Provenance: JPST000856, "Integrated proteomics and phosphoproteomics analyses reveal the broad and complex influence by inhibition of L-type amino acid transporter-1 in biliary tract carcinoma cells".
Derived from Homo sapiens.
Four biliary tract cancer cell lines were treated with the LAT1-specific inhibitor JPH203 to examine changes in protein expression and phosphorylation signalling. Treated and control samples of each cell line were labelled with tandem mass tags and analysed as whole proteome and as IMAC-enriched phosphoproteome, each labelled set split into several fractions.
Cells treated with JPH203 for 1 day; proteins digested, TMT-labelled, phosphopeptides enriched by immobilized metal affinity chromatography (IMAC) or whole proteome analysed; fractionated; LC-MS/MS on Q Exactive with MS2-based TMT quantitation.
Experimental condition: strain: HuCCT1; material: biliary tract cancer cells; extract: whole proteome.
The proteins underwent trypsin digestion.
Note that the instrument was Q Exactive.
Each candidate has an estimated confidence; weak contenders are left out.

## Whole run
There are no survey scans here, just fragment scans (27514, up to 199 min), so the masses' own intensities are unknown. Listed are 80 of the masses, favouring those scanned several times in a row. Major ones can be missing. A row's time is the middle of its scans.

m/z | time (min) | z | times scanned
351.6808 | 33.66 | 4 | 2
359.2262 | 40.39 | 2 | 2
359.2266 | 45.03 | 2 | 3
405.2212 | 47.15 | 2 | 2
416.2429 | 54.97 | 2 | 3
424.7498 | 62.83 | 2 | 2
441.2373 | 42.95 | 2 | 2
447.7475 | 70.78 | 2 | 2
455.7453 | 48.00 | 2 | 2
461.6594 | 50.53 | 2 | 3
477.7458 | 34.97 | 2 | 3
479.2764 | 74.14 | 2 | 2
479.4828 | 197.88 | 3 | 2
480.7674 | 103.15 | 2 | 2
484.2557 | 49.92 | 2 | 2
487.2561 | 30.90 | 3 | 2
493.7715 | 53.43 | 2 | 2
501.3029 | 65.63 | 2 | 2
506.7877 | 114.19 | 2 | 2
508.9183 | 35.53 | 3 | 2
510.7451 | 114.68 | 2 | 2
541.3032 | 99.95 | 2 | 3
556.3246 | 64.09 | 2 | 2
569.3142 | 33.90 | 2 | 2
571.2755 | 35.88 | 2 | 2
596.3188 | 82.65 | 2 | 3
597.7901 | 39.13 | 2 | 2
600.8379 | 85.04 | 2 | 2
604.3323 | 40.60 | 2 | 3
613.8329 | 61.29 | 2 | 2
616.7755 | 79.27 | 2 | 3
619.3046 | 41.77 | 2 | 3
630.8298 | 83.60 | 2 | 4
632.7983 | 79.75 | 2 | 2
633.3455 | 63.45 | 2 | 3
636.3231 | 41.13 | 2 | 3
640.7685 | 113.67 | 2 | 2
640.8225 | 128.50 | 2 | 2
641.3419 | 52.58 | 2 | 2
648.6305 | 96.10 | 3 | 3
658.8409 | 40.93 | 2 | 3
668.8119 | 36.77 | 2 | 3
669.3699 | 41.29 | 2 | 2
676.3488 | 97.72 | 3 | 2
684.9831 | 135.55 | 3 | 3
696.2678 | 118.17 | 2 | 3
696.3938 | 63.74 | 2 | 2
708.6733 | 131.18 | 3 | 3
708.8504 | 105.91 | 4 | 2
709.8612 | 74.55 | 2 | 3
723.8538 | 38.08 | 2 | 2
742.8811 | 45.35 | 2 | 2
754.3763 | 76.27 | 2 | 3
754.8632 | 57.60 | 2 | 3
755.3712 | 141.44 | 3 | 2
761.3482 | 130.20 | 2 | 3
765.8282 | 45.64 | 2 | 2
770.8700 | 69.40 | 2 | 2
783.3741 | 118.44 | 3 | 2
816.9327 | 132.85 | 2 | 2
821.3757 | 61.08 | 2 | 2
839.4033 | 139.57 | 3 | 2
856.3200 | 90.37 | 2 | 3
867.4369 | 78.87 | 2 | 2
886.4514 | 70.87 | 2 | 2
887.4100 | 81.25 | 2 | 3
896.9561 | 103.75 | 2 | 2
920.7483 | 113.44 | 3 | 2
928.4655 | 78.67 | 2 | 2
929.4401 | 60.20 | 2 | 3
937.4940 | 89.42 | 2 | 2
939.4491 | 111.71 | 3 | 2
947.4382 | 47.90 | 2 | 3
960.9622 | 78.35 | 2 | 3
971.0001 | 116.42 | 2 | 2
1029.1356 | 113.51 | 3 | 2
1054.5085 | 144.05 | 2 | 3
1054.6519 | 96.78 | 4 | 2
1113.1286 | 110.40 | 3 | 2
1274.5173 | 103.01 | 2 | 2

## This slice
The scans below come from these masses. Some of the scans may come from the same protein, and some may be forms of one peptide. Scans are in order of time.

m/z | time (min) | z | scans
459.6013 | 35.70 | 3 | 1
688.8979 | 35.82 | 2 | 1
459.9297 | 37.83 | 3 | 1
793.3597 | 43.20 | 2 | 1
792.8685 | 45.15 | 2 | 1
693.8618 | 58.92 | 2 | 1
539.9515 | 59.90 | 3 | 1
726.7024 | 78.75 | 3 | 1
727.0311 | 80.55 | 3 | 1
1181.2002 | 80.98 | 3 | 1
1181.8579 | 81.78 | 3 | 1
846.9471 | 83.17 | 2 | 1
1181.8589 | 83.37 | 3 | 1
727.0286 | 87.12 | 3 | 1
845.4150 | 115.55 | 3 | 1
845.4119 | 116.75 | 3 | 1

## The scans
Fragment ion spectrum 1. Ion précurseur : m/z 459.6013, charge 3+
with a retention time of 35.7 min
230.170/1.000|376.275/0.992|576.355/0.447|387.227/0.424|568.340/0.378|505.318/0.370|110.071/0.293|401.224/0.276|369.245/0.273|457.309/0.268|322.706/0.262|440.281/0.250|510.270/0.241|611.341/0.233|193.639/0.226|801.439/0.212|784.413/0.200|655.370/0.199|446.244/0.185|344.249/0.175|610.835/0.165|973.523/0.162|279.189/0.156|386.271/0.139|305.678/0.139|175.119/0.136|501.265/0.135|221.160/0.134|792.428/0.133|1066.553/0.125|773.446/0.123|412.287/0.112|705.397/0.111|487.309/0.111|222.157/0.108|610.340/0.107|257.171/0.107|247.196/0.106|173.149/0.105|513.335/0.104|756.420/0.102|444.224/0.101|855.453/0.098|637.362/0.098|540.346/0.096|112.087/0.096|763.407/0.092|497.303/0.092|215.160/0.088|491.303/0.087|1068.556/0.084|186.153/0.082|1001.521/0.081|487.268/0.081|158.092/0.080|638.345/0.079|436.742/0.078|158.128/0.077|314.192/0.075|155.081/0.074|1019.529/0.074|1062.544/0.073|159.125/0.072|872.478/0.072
Fragment assignments:
* 112.09 = imm. R-NH3
* 193.64 = b1++
* 230.17 = intact tag
* 376.28 = y1
* 386.27 = b1
* 401.22 = b5++
* 436.74 = b6++
* 440.28 = b2-NH3
* 457.31 = b2
* 487.31 = y2-H2O
* 501.27 = b7++
* 505.32 = y2
* 568.34 = b3-NH3
* 576.36 = y3
* 655.37 = b4-NH3
* 705.40 = y4
* 773.45 = a5
* 784.41 = b5-NH3
* 792.43 = y5
* 801.44 = b5
* 855.45 = b6-NH3
* 872.48 = b6
* 973.52 = y7-H2O
* 1001.52 = b7
Match: [+229.1629]-RAQSEAEK[+229.1629]
Confidence in the match: 99%
Source protein: Moesin (MSN, P26038)

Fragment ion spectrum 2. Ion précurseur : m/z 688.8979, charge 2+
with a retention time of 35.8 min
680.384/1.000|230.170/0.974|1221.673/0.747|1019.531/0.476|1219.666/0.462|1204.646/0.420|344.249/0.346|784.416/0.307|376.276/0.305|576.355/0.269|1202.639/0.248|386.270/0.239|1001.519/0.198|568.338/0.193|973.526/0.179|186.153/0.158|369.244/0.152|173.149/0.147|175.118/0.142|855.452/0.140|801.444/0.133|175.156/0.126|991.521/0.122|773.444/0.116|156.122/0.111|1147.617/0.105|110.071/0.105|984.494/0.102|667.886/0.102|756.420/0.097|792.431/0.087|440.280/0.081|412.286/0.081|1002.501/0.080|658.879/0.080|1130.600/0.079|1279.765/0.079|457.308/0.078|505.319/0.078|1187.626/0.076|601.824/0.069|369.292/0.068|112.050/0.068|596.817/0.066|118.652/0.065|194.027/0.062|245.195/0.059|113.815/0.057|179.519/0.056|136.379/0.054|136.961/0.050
The same neutral mass as scan 1, in a different charge state and at about the same time. Shared peaks include that scan's b1, b2, b5, b7, y1, y2, y3 and y5.
Fragment assignments:
* 230.17 = intact tag
* 376.28 = y1
* 386.27 = b1
* 440.28 = b2-NH3
* 457.31 = b2
* 505.32 = y2
* 568.34 = b3-NH3
* 576.36 = y3
* 680.38 = precursor-NH3++
* 773.44 = a5
* 784.42 = b5-NH3
* 792.43 = y5
* 801.44 = b5
* 855.45 = b6-NH3
* 973.53 = a7
* 984.49 = b7-NH3
* 991.52 = y7
* 1001.52 = b7
Match: [+229.1629]-RAQSEAEK[+229.1629]
Confidence in the match: 99%
Source protein: Moesin (MSN, P26038)

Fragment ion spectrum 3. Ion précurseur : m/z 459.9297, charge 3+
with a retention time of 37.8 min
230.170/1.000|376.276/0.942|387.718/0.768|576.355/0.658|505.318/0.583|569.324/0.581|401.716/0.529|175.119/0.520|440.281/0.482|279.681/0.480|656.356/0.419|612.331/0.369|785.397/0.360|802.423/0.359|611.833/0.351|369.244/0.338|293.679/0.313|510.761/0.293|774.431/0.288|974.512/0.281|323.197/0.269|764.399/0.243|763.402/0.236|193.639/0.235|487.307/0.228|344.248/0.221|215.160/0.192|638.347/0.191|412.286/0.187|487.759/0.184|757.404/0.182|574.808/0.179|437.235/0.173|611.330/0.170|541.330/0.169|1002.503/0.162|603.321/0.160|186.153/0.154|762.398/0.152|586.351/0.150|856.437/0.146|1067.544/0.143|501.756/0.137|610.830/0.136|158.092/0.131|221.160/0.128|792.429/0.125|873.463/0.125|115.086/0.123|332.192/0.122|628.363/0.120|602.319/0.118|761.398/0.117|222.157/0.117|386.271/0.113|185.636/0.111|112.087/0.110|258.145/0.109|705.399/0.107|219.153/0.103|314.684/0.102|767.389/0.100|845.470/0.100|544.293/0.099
Compared with scan 1, this peptide measures about 0.99 Da heavier. Recurring here: that scan's b1, b1++, y1, y2, y3, y4 and y5. Moved by the same mass, divided by the ion's charge: that scan's b5 to 802.42, b5++ to 401.72, b6 to 873.46, b6++ to 437.24, b7 to 1002.50.
Fragment assignments:
* 112.09 = imm. R-NH3
* 193.64 = b1++
* 230.17 = intact tag
* 293.68 = b3++
* 376.28 = y1
* 386.27 = b1
* 401.72 = b5++
* 437.24 = b6++
* 440.28 = b2-NH3
* 487.31 = y2-H2O
* 501.76 = b7++
* 505.32 = y2
* 569.32 = b3-NH3
* 576.36 = y3
* 586.35 = b3
* 656.36 = b4-NH3
* 705.40 = y4
* 774.43 = a5
* 785.40 = b5-NH3
* 792.43 = y5
* 802.42 = b5
* 845.47 = a6
* 856.44 = b6-NH3
* 873.46 = b6
* 974.51 = a7
* 1002.50 = b7
Match: [+229.1629]-RAQ[+0.9840]SEAEK[+229.1629]
Confidence in the match: 98%
Source protein: Moesin (MSN, P26038)

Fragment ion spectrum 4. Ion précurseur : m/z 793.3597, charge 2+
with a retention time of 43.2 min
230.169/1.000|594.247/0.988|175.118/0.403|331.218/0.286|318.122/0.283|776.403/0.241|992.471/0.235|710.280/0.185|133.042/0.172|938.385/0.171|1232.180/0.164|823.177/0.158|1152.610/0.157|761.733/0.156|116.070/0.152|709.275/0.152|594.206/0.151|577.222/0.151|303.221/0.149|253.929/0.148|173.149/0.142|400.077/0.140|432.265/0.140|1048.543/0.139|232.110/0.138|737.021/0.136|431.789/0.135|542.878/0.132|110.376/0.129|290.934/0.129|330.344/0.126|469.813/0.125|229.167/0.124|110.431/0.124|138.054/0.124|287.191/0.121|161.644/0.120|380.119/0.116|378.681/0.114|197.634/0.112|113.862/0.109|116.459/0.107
Fragment assignments:
* 133.04 = imm. C(cam)
* 175.12 = y1
* 230.17 = intact tag
* 303.22 = a1
* 318.12 = y2-NH3
* 331.22 = b1
* 432.27 = b2
* 577.22 = y4-NH3
* 594.25 = y4
* 709.28 = y5
* 776.40 = b6
* 938.39 = y8
* 992.47 = b8
Match: [+229.1629]-TTSEGATN[+0.9840]C[+57.0215]VC[+57.0215]R
Confidence in the match: 99%
Source protein: Ephrin type-B receptor 2 (EPHB2, P29323)

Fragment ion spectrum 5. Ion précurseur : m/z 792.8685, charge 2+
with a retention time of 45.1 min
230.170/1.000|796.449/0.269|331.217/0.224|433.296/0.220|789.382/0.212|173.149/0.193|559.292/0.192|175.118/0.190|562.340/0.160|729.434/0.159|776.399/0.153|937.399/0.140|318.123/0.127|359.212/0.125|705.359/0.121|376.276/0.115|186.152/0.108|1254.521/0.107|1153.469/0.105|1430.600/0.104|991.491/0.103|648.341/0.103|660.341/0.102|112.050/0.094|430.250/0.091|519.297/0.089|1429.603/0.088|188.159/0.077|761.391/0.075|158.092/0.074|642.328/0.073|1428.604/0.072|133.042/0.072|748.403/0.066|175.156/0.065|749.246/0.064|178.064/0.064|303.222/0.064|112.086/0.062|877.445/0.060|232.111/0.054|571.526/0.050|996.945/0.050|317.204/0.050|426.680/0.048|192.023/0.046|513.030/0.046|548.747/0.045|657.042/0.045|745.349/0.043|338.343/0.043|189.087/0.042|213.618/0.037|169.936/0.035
Relative to scan 4, the neutral mass is about 0.98 Da lighter. Recurring here: scan 4's b1, b6 and y1. Moved by the same mass: that scan's b8 to 991.49, y8 to 937.40.
Fragment assignments:
* 112.09 = imm. R-NH3
* 133.04 = imm. C(cam)
* 158.09 = y1-NH3
* 175.12 = y1
* 230.17 = intact tag
* 303.22 = a1
* 318.12 = y2-NH3
* 331.22 = b1
* 519.30 = b3
* 648.34 = b4
* 705.36 = b5
* 748.40 = a6
* 776.40 = b6
* 877.45 = b7
* 937.40 = y8
* 991.49 = b8
* 1153.47 = y10
* 1254.52 = y11
Match: [+229.1629]-TTSEGATNC[+57.0215]VC[+57.0215]R
Confidence in the match: 99%
Source protein: Ephrin type-B receptor 2 (EPHB2, P29323)
Apparently also in the isolation window: [+229.1629]-EAETEPHEGK[+229.1629] (2+, m/z 792.92): y1 376.28, b2 430.25, y2 433.30, b3 559.29, y3 562.34, b4 660.34, b5 789.38, y5 796.45

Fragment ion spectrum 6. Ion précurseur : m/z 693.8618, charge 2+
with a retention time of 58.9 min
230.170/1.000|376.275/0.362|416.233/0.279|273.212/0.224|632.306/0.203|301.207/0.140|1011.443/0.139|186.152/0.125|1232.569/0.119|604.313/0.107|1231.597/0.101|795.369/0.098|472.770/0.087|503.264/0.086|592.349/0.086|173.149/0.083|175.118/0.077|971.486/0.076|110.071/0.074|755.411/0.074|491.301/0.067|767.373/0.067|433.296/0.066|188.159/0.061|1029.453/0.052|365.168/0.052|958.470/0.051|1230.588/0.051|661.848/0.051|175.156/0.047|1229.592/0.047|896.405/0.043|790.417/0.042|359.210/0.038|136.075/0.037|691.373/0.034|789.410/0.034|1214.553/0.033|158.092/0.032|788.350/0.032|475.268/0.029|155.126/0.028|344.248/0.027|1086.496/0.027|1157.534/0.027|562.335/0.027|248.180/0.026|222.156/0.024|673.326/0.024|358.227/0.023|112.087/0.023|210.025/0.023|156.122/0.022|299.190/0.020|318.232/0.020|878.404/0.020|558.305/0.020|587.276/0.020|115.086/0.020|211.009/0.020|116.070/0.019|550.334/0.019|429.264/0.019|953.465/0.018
Fragment assignments:
* 136.08 = imm. Y
* 230.17 = intact tag
* 273.21 = a1
* 301.21 = b1
* 376.28 = y1
* 416.23 = b2
* 475.27 = a3
* 491.30 = y2
* 503.26 = b3
* 592.35 = y3
* 604.31 = a4
* 632.31 = b4
* 755.41 = y4
* 767.37 = a5
* 795.37 = b5
* 878.40 = b6-H2O
* 971.49 = y6
* 1011.44 = b7
Match: [+229.1629]-ADSEYTDK[+229.1629]
Confidence in the match: 99%
Source protein: Ephrin type-B receptor 2 (EPHB2, P29323)

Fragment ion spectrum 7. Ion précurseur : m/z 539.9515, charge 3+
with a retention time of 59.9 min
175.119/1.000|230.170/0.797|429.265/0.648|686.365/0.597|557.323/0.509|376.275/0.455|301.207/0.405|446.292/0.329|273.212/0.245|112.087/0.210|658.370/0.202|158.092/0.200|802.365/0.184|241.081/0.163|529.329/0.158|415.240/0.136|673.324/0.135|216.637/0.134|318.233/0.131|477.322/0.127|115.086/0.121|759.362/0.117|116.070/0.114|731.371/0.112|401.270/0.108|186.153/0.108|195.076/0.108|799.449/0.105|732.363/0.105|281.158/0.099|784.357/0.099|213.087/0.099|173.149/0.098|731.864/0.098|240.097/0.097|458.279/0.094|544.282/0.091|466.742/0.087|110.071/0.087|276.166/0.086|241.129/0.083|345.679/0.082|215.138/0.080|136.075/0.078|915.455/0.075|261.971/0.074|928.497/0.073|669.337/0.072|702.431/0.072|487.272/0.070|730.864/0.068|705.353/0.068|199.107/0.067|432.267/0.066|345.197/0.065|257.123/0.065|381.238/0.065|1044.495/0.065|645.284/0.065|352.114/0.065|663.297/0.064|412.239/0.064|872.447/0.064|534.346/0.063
Fragment assignments:
* 112.09 = imm. R-NH3
* 158.09 = y1-NH3
* 175.12 = y1
* 216.64 = y3++
* 230.17 = intact tag
* 257.12 = int(QQ)
* 273.21 = a1
* 281.16 = y4++
* 301.21 = b1
* 345.68 = y5++
* 401.27 = a2
* 412.24 = b2-NH3
* 415.24 = y3-NH3
* 429.27 = b2
* 432.27 = y3
* 466.74 = y7++
* 529.33 = a3
* 544.28 = y4-NH3
* 557.32 = b3
* 658.37 = a4
* 669.34 = b4-NH3
* 673.32 = y5-NH3
* 686.37 = b4
* 799.45 = b5
* 802.37 = y6-NH3
* 915.46 = y7-NH3
* 928.50 = b6
* 1044.50 = y8-NH3
Match: [+229.1629]-AQQELEEQ[+0.9840]TRR
Confidence in the match: 99%
Source protein: Moesin (MSN, P26038)

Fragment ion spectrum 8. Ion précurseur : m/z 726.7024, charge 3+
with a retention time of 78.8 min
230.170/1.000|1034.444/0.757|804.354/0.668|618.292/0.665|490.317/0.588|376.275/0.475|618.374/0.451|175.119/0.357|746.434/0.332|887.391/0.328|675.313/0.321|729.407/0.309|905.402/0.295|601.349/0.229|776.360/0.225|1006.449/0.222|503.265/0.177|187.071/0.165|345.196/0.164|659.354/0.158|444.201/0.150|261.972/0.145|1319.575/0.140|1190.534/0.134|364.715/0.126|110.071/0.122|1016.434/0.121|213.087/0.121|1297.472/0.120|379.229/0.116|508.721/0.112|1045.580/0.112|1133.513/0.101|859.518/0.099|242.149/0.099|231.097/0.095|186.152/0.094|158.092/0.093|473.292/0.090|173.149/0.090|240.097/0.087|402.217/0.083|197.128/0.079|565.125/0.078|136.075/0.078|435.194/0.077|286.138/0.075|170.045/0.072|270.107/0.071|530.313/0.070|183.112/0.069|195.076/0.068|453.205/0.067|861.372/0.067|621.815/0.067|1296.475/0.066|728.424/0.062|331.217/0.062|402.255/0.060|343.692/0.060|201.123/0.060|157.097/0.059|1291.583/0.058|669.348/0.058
Fragment assignments:
* 157.10 = int(VG)
* 187.07 = int(GE)
* 213.09 = int(ET-H2O)
* 230.17 = intact tag
* 231.10 = int(ET)
* 242.15 = int(IQ)
* 286.14 = int(EVG)
* 345.20 = b1
* 376.28 = y1
* 402.22 = b2
* 473.29 = y2-NH3
* 490.32 = y2
* 503.27 = b3
* 601.35 = y3-NH3
* 618.29 = b4
* 618.37 = y3
* 675.31 = b5
* 728.42 = y4-H2O
* 729.41 = y4-NH3
* 746.43 = y4
* 776.36 = a6
* 804.35 = b6
* 859.52 = y5
* 887.39 = b7-H2O
* 905.40 = b7
* 1006.45 = a8
* 1016.43 = b8-H2O
* 1034.44 = b8
* 1045.58 = y7
* 1133.51 = b9
* 1190.53 = b10
* 1291.58 = a11
* 1319.58 = b11
Match: [+229.1629]-DGTDGETEVGEIQQNK[+229.1629]
Confidence in the match: 99%
Source protein: Zinc finger CCHC domain-containing protein 8 (ZCCHC8, Q6NZY4)

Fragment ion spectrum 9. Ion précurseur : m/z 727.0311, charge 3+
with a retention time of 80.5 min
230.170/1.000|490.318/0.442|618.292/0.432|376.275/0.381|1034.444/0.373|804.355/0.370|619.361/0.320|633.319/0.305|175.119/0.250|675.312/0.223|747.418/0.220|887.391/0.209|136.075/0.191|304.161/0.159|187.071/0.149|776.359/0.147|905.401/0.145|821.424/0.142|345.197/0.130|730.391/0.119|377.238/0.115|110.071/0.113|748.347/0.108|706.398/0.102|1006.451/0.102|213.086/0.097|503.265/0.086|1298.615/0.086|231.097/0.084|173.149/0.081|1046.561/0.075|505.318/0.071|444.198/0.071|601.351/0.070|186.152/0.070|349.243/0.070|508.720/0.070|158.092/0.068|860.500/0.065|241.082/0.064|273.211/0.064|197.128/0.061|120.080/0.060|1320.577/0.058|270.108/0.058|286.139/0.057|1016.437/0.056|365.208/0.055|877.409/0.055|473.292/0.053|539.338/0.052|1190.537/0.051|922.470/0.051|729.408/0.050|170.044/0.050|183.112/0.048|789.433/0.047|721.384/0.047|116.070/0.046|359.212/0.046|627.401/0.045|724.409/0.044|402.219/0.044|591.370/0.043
Against scan 8, this peptide measures about 0.99 Da heavier. The peaks in common include that scan's b4, b5, b6, b7, b8, b10, y1 and y2. Moved by the same mass: scan 8's y3 to 619.36, y4 to 747.42, y5 to 860.50, y7 to 1046.56.
Fragment assignments:
* 187.07 = int(GE)
* 213.09 = int(ET-H2O)
* 230.17 = intact tag
* 231.10 = int(ET)
* 286.14 = int(EVG)
* 345.20 = b1
* 376.28 = y1
* 402.22 = b2
* 473.29 = y2-NH3
* 490.32 = y2
* 503.27 = b3
* 601.35 = y3-H2O
* 618.29 = b4
* 619.36 = y3
* 675.31 = b5
* 729.41 = y4-H2O
* 730.39 = y4-NH3
* 747.42 = y4
* 776.36 = a6
* 804.36 = b6
* 860.50 = y5
* 877.41 = a7
* 887.39 = b7-H2O
* 905.40 = b7
* 1006.45 = a8
* 1016.44 = b8-H2O
* 1034.44 = b8
* 1046.56 = y7
* 1190.54 = b10
Match: [+229.1629]-DGTDGETEVGEIQQ[+0.9840]NK[+229.1629]
Confidence in the match: 98%
Source protein: Zinc finger CCHC domain-containing protein 8 (ZCCHC8, Q6NZY4)

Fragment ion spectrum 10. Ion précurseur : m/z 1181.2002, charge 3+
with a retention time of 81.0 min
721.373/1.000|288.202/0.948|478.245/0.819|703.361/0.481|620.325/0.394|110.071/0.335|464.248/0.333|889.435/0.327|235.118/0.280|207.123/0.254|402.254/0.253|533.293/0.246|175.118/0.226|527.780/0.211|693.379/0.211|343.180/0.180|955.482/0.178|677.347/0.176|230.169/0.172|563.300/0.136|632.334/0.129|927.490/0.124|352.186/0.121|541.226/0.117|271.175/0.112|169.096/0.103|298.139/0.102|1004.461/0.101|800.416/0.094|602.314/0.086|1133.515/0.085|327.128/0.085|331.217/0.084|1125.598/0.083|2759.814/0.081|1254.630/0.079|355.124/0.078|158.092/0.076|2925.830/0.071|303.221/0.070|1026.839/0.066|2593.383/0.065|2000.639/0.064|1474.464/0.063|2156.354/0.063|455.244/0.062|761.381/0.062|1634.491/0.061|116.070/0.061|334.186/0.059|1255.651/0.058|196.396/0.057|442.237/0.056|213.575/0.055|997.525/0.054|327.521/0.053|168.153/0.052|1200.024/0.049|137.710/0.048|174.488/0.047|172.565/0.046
Fragment assignments:
* 110.07 = imm. H
* 158.09 = y1-NH3
* 169.10 = int(PA)
* 175.12 = y1
* 207.12 = int(PH-CO)
* 230.17 = intact tag
* 235.12 = int(PH)
* 271.18 = y2-NH3
* 288.20 = y2
* 298.14 = int(AEP)
* 303.22 = a1
* 331.22 = b1
* 334.19 = int(PHV)
* 402.25 = b2
* 478.25 = b7++
* 527.78 = b8++
* 533.29 = b3
* 541.23 = int(PAENE)
* 563.30 = b9++
* 602.31 = b4-H2O
* 620.33 = b4
* 632.33 = y6
* 693.38 = a5
* 703.36 = b5-H2O
* 721.37 = b5
* 761.38 = y7
* 800.42 = b6-H2O
* 889.44 = y9
* 927.49 = a7
* 955.48 = b7
* 1125.60 = b9
* 1254.63 = b10
Match: [+229.1629]-TAMSTPHVAEPAENEQDEQDENGAEASADLR
Confidence in the match: 90%
Source protein: Moesin (MSN, P26038)

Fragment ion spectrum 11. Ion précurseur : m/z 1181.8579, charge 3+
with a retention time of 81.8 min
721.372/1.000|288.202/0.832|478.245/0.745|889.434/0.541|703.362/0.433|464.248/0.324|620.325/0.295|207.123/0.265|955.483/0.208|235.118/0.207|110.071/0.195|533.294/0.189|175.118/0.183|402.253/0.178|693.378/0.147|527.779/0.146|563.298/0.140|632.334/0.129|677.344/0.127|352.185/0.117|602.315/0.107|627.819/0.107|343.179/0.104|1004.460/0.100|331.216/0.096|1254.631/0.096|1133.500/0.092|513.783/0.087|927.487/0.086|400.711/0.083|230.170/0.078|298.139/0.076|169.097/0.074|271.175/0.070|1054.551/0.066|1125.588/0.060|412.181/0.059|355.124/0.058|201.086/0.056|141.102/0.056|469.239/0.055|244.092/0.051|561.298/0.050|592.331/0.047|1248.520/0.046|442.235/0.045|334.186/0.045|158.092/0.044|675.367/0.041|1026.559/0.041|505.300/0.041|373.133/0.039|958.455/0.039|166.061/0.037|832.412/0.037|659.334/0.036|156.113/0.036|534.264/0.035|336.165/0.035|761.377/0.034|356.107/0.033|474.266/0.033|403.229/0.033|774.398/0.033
Fragment assignments:
* 110.07 = imm. H
* 141.10 = int(PA-CO)
* 158.09 = y1-NH3
* 169.10 = int(PA)
* 175.12 = y1
* 201.09 = int(AE)
* 207.12 = int(PH-CO)
* 230.17 = intact tag
* 235.12 = int(PH)
* 244.09 = int(EN)
* 271.18 = y2-NH3
* 288.20 = y2
* 298.14 = int(AEP)
* 331.22 = b1
* 334.19 = int(PHV)
* 336.17 = int(TPH)
* 355.12 = int(ENE-H2O)
* 373.13 = int(ENE)
* 402.25 = b2
* 403.23 = y3
* 412.18 = int(PAEN)
* 469.24 = b7-H2O++
* 474.27 = y4
* 478.25 = b7++
* 505.30 = a3
* 527.78 = b8++
* 533.29 = b3
* 534.26 = int(PHVAE)
* 561.30 = y5
* 563.30 = b9++
* 592.33 = a4
* 602.32 = b4-H2O
* 620.33 = b4
* 627.82 = b10++
* 632.33 = y6
* 693.38 = a5
* 703.36 = b5-H2O
* 721.37 = b5
* 761.38 = y7
* 832.41 = y8
* 889.43 = y9
* 927.49 = a7
* 955.48 = b7
* 1004.46 = y10
* 1026.56 = a8
* 1054.55 = b8
* 1125.59 = b9
* 1133.50 = y11
* 1248.52 = y12
* 1254.63 = b10
Match: [+229.1629]-TAMSTPHVAEPAENEQDEQDEN[+0.9840]GAEASADLR isolated at M+1
Confidence in the match: 50%
Could also be: [+229.1629]-TAMSTPHVAEPAEN[+0.9840]EQDEQDEN[+0.9840]GAEASADLR (15%); [+229.1629]-TAMSTPHVAEPAENEQ[+0.9840]DEQDEN[+0.9840]GAEASADLR (10%); [+229.1629]-TAMSTPHVAEPAENEQDEQ[+0.9840]DEN[+0.9840]GAEASADLR (10%)
Source protein: Moesin (MSN, P26038)

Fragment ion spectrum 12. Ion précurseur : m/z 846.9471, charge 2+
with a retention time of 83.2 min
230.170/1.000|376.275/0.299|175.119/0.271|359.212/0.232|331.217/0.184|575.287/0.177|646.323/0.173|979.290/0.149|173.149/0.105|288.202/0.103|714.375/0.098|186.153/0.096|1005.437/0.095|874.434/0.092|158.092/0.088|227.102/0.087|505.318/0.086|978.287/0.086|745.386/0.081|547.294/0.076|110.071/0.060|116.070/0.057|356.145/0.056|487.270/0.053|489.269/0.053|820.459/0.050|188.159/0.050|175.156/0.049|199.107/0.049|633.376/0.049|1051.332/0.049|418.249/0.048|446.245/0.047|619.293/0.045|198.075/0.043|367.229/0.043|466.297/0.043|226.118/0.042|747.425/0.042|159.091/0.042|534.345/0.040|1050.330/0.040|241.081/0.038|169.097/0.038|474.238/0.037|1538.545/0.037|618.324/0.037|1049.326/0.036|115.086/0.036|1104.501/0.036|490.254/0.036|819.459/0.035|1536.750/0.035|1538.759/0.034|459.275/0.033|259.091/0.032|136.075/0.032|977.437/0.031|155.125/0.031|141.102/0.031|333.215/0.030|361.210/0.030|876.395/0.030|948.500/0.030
Fragment assignments:
* 159.09 = imm. W
* 230.17 = intact tag
* 331.22 = a1
* 359.21 = b1
* 376.28 = y1
* 418.25 = a2
* 446.25 = b2
* 505.32 = y2
* 547.29 = a3
* 575.29 = b3
* 618.32 = a4
* 633.38 = y3
* 646.32 = b4
* 745.39 = b5
* 819.46 = y4
* 874.43 = b6
* 948.50 = y5
Match: [+229.1629]-ESEAVEWQQ[+0.9840]K[+229.1629]
Confidence in the match: 98%
Source protein: Moesin (MSN, P26038)

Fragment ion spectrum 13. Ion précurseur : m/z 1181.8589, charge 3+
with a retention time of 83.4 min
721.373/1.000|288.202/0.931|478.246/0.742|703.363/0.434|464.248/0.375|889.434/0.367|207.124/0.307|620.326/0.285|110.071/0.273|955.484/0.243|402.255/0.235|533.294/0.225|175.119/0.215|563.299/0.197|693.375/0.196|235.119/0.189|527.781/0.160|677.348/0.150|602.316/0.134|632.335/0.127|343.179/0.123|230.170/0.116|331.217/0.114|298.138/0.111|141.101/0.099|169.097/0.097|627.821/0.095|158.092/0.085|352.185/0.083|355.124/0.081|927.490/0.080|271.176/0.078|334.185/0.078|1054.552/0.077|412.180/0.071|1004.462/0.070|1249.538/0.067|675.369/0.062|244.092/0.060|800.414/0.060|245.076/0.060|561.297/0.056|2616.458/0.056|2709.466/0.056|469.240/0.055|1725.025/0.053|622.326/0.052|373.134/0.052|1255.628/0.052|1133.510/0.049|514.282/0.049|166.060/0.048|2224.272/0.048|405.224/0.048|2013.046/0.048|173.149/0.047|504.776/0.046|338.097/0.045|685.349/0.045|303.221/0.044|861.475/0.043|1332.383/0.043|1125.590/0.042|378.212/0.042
Fragment assignments:
* 110.07 = imm. H
* 141.10 = int(PA-CO)
* 158.09 = y1-NH3
* 169.10 = int(PA)
* 175.12 = y1
* 207.12 = int(PH-CO)
* 230.17 = intact tag
* 235.12 = int(PH)
* 244.09 = int(EN)
* 245.08 = int(DE)
* 271.18 = y2-NH3
* 288.20 = y2
* 298.14 = int(AEP)
* 303.22 = a1
* 331.22 = b1
* 334.19 = int(PHV)
* 355.12 = int(ENE-H2O)
* 373.13 = int(ENE)
* 402.26 = b2
* 405.22 = int(PHVA)
* 412.18 = int(PAEN)
* 469.24 = b7-H2O++
* 478.25 = b7++
* 527.78 = b8++
* 533.29 = b3
* 561.30 = y5
* 563.30 = b9++
* 602.32 = b4-H2O
* 620.33 = b4
* 627.82 = b10++
* 632.34 = y6
* 693.38 = a5
* 703.36 = b5-H2O
* 721.37 = b5
* 800.41 = b6-H2O
* 889.43 = y9
* 927.49 = a7
* 955.48 = b7
* 1004.46 = y10
* 1054.55 = b8
* 1125.59 = b9
* 1133.51 = y11
Match: [+229.1629]-TAMSTPHVAEPAENEQDEQDEN[+0.9840]GAEASADLR isolated at M+1
Confidence in the match: 60%
Could also be: [+229.1629]-TAMSTPHVAEPAEN[+0.9840]EQDEQDEN[+0.9840]GAEASADLR (15%); [+229.1629]-TAMSTPHVAEPAENEQ[+0.9840]DEQDEN[+0.9840]GAEASADLR (10%); [+229.1629]-TAMSTPHVAEPAENEQDEQ[+0.9840]DEN[+0.9840]GAEASADLR (5%)
Source protein: Moesin (MSN, P26038)

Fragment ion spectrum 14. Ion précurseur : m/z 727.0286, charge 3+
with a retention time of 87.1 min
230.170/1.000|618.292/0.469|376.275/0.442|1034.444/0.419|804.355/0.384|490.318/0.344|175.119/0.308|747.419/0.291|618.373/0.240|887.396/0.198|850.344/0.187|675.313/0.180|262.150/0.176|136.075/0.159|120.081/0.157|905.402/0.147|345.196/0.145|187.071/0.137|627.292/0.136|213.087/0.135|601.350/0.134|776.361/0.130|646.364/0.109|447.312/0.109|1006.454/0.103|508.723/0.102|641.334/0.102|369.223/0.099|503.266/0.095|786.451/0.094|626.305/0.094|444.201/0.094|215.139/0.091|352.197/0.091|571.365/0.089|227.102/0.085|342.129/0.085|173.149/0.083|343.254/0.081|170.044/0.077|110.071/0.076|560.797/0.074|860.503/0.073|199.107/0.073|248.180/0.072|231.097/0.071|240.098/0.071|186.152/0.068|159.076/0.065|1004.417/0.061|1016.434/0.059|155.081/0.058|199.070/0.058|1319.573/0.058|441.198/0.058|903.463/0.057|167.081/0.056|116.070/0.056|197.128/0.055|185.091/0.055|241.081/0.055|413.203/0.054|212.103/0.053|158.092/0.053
The same precursor as scan 9, but 7 min later. A modification may sit on another residue here, which would move the fragments between the two sites. Shared peaks include scan 9's b5, b6, b7, b8, y1, y2, y4 and y5.
Fragment assignments:
* 159.08 = int(GT)
* 187.07 = int(GE)
* 213.09 = int(ET-H2O)
* 230.17 = intact tag
* 231.10 = int(ET)
* 345.20 = b1
* 376.28 = y1
* 490.32 = y2
* 503.27 = b3
* 601.35 = y3-NH3
* 618.29 = b4
* 618.37 = y3
* 675.31 = b5
* 747.42 = y4
* 776.36 = a6
* 804.36 = b6
* 860.50 = y5
* 887.40 = b7-H2O
* 905.40 = b7
* 1006.45 = a8
* 1016.43 = b8-H2O
* 1034.44 = b8
* 1319.57 = b11
Match: [+229.1629]-DGTDGETEVGEIQ[+0.9840]QNK[+229.1629]
Confidence in the match: 98%
Source protein: Zinc finger CCHC domain-containing protein 8 (ZCCHC8, Q6NZY4)

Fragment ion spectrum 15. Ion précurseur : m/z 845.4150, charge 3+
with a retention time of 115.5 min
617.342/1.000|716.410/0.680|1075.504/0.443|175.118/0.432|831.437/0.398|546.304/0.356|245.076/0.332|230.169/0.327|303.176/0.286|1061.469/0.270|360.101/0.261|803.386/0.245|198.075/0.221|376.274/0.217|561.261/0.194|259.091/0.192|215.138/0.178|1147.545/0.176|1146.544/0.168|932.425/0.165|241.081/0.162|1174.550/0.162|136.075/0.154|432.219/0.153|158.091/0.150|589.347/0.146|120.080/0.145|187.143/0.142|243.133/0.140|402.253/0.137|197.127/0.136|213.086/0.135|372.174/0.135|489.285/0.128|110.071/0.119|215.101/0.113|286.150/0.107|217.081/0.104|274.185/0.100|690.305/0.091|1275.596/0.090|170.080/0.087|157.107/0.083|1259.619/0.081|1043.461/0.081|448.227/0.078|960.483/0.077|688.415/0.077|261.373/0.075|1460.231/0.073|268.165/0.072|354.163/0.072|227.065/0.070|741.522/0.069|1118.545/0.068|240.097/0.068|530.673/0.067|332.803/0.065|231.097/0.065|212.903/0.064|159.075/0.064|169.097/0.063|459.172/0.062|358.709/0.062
Fragment assignments:
* 157.11 = y1-H2O
* 158.09 = y1-NH3
* 159.08 = int(AS)
* 175.12 = y1
* 187.14 = int(LT-CO)
* 197.13 = int(LT-H2O)
* 215.10 = int(VD)
* 215.14 = int(LT)
* 217.08 = int(DE-CO)
* 227.07 = int(DE-H2O)
* 230.17 = intact tag
* 231.10 = int(EE-CO)
* 241.08 = int(EE-H2O)
* 243.13 = int(LE)
* 245.08 = int(DE)
* 259.09 = int(EE)
* 286.15 = y2-NH3
* 303.18 = y2
* 354.16 = int(LEE-H2O)
* 360.10 = int(DED)
* 372.17 = int(LEE)
* 402.25 = b2
* 432.22 = y3
* 459.17 = int(VDED)
* 489.29 = b3
* 546.30 = b4
* 561.26 = y4
* 589.35 = a5
* 617.34 = b5
* 688.42 = a6
* 690.31 = y5
* 716.41 = b6
* 803.39 = y6
* 831.44 = b7
* 932.43 = y7
* 960.48 = b8
* 1043.46 = y8-H2O
* 1061.47 = y8
* 1075.50 = b9
* 1118.55 = a10
* 1146.54 = b10
* 1147.55 = b10 isotope
* 1174.55 = y9
* 1259.62 = b11
* 1275.60 = y10
Match: [+229.1629]-TASGAVDEDALTLEELEEQ[+0.9840]QR
Confidence in the match: 98%
Source protein: Zinc finger CCHC domain-containing protein 8 (ZCCHC8, Q6NZY4)

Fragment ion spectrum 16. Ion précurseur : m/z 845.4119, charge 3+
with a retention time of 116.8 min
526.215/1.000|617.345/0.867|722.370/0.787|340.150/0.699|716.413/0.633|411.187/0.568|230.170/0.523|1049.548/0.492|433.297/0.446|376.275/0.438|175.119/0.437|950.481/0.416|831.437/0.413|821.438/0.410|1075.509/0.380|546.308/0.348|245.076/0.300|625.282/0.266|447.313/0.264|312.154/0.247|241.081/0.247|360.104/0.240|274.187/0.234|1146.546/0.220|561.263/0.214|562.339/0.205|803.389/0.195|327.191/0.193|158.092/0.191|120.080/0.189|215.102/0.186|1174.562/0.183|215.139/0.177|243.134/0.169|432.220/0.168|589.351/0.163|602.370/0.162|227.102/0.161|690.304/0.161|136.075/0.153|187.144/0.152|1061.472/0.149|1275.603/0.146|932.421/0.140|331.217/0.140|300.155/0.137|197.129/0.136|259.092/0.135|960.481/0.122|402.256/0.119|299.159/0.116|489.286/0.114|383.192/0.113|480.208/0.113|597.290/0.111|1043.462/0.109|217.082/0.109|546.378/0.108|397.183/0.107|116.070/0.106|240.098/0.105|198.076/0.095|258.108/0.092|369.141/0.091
The same precursor as scan 15. A modification may sit on another residue here, which would move the fragments between the two sites. The peaks in common include that scan's y1, y3, y4, y5, y6, y8, y9 and y10.
Fragment assignments:
* 158.09 = y1-NH3
* 175.12 = y1
* 230.17 = intact tag
* 300.16 = int(DAL)
* 331.22 = b1
* 360.10 = int(DED)
* 402.26 = b2
* 432.22 = y3
* 489.29 = b3
* 546.31 = b4
* 561.26 = y4
* 589.35 = a5
* 617.35 = b5
* 690.30 = y5
* 716.41 = b6
* 803.39 = y6
* 831.44 = b7
* 960.48 = b8
* 1043.46 = y8-H2O
* 1061.47 = y8
* 1075.51 = b9
* 1146.55 = b10
* 1174.56 = y9
* 1275.60 = y10
Match: [+229.1629]-TASGAVDEDALTLEELEEQQ[+0.9840]R
Confidence in the match: 65%
Could also be: [+229.1629]-TASGAVDEDALTLEELEEQ[+0.9840]QR (35%)
Same sequence; the site is what is uncertain.
Source protein: Zinc finger CCHC domain-containing protein 8 (ZCCHC8, Q6NZY4)

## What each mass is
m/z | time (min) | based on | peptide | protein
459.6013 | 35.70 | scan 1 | [+229.1629]-RAQSEAEK[+229.1629] | MSN
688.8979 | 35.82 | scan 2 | [+229.1629]-RAQSEAEK[+229.1629] | MSN
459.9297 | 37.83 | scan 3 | [+229.1629]-RAQ[+0.9840]SEAEK[+229.1629] | MSN
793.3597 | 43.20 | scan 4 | [+229.1629]-TTSEGATN[+0.9840]C[+57.0215]VC[+57.0215]R | EPHB2
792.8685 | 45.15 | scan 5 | [+229.1629]-TTSEGATNC[+57.0215]VC[+57.0215]R | EPHB2
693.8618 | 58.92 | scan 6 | [+229.1629]-ADSEYTDK[+229.1629] | EPHB2
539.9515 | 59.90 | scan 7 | [+229.1629]-AQQELEEQ[+0.9840]TRR | MSN
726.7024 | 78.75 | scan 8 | [+229.1629]-DGTDGETEVGEIQQNK[+229.1629] | ZCCHC8
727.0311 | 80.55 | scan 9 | [+229.1629]-DGTDGETEVGEIQQ[+0.9840]NK[+229.1629] | ZCCHC8
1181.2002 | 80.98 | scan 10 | [+229.1629]-TAMSTPHVAEPAENEQDEQDENGAEASADLR | MSN
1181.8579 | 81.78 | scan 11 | [+229.1629]-TAMSTPHVAEPAENEQDEQDEN[+0.9840]GAEASADLR isolated at M+1 (modification uncertain) | MSN
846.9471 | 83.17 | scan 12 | [+229.1629]-ESEAVEWQQ[+0.9840]K[+229.1629] | MSN
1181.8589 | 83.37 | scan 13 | [+229.1629]-TAMSTPHVAEPAENEQDEQDEN[+0.9840]GAEASADLR isolated at M+1 (modification uncertain) | MSN
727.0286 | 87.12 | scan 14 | [+229.1629]-DGTDGETEVGEIQ[+0.9840]QNK[+229.1629] | ZCCHC8
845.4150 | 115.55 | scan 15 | [+229.1629]-TASGAVDEDALTLEELEEQ[+0.9840]QR | ZCCHC8
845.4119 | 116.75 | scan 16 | [+229.1629]-TASGAVDEDALTLEELEEQQ[+0.9840]R (site uncertain) | ZCCHC8

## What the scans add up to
- Scans 1, 2, 3, 7, 10, 11, 12 and 13: 4 peptides of Moesin (MSN, P26038). These scans cover residues 361-371, 381-388, 439-448 and 465-495 of its 577 residues.
- Scans 4, 5 and 6: 2 peptides of Ephrin type-B receptor 2 (EPHB2, P29323). These scans cover residues 295-306 and 573-580 of its 1055 residues.
- Scans 8, 9, 14, 15 and 16: 2 peptides of Zinc finger CCHC domain-containing protein 8 (ZCCHC8, Q6NZY4). These scans cover residues 340-355 and 505-525 of its 707 residues.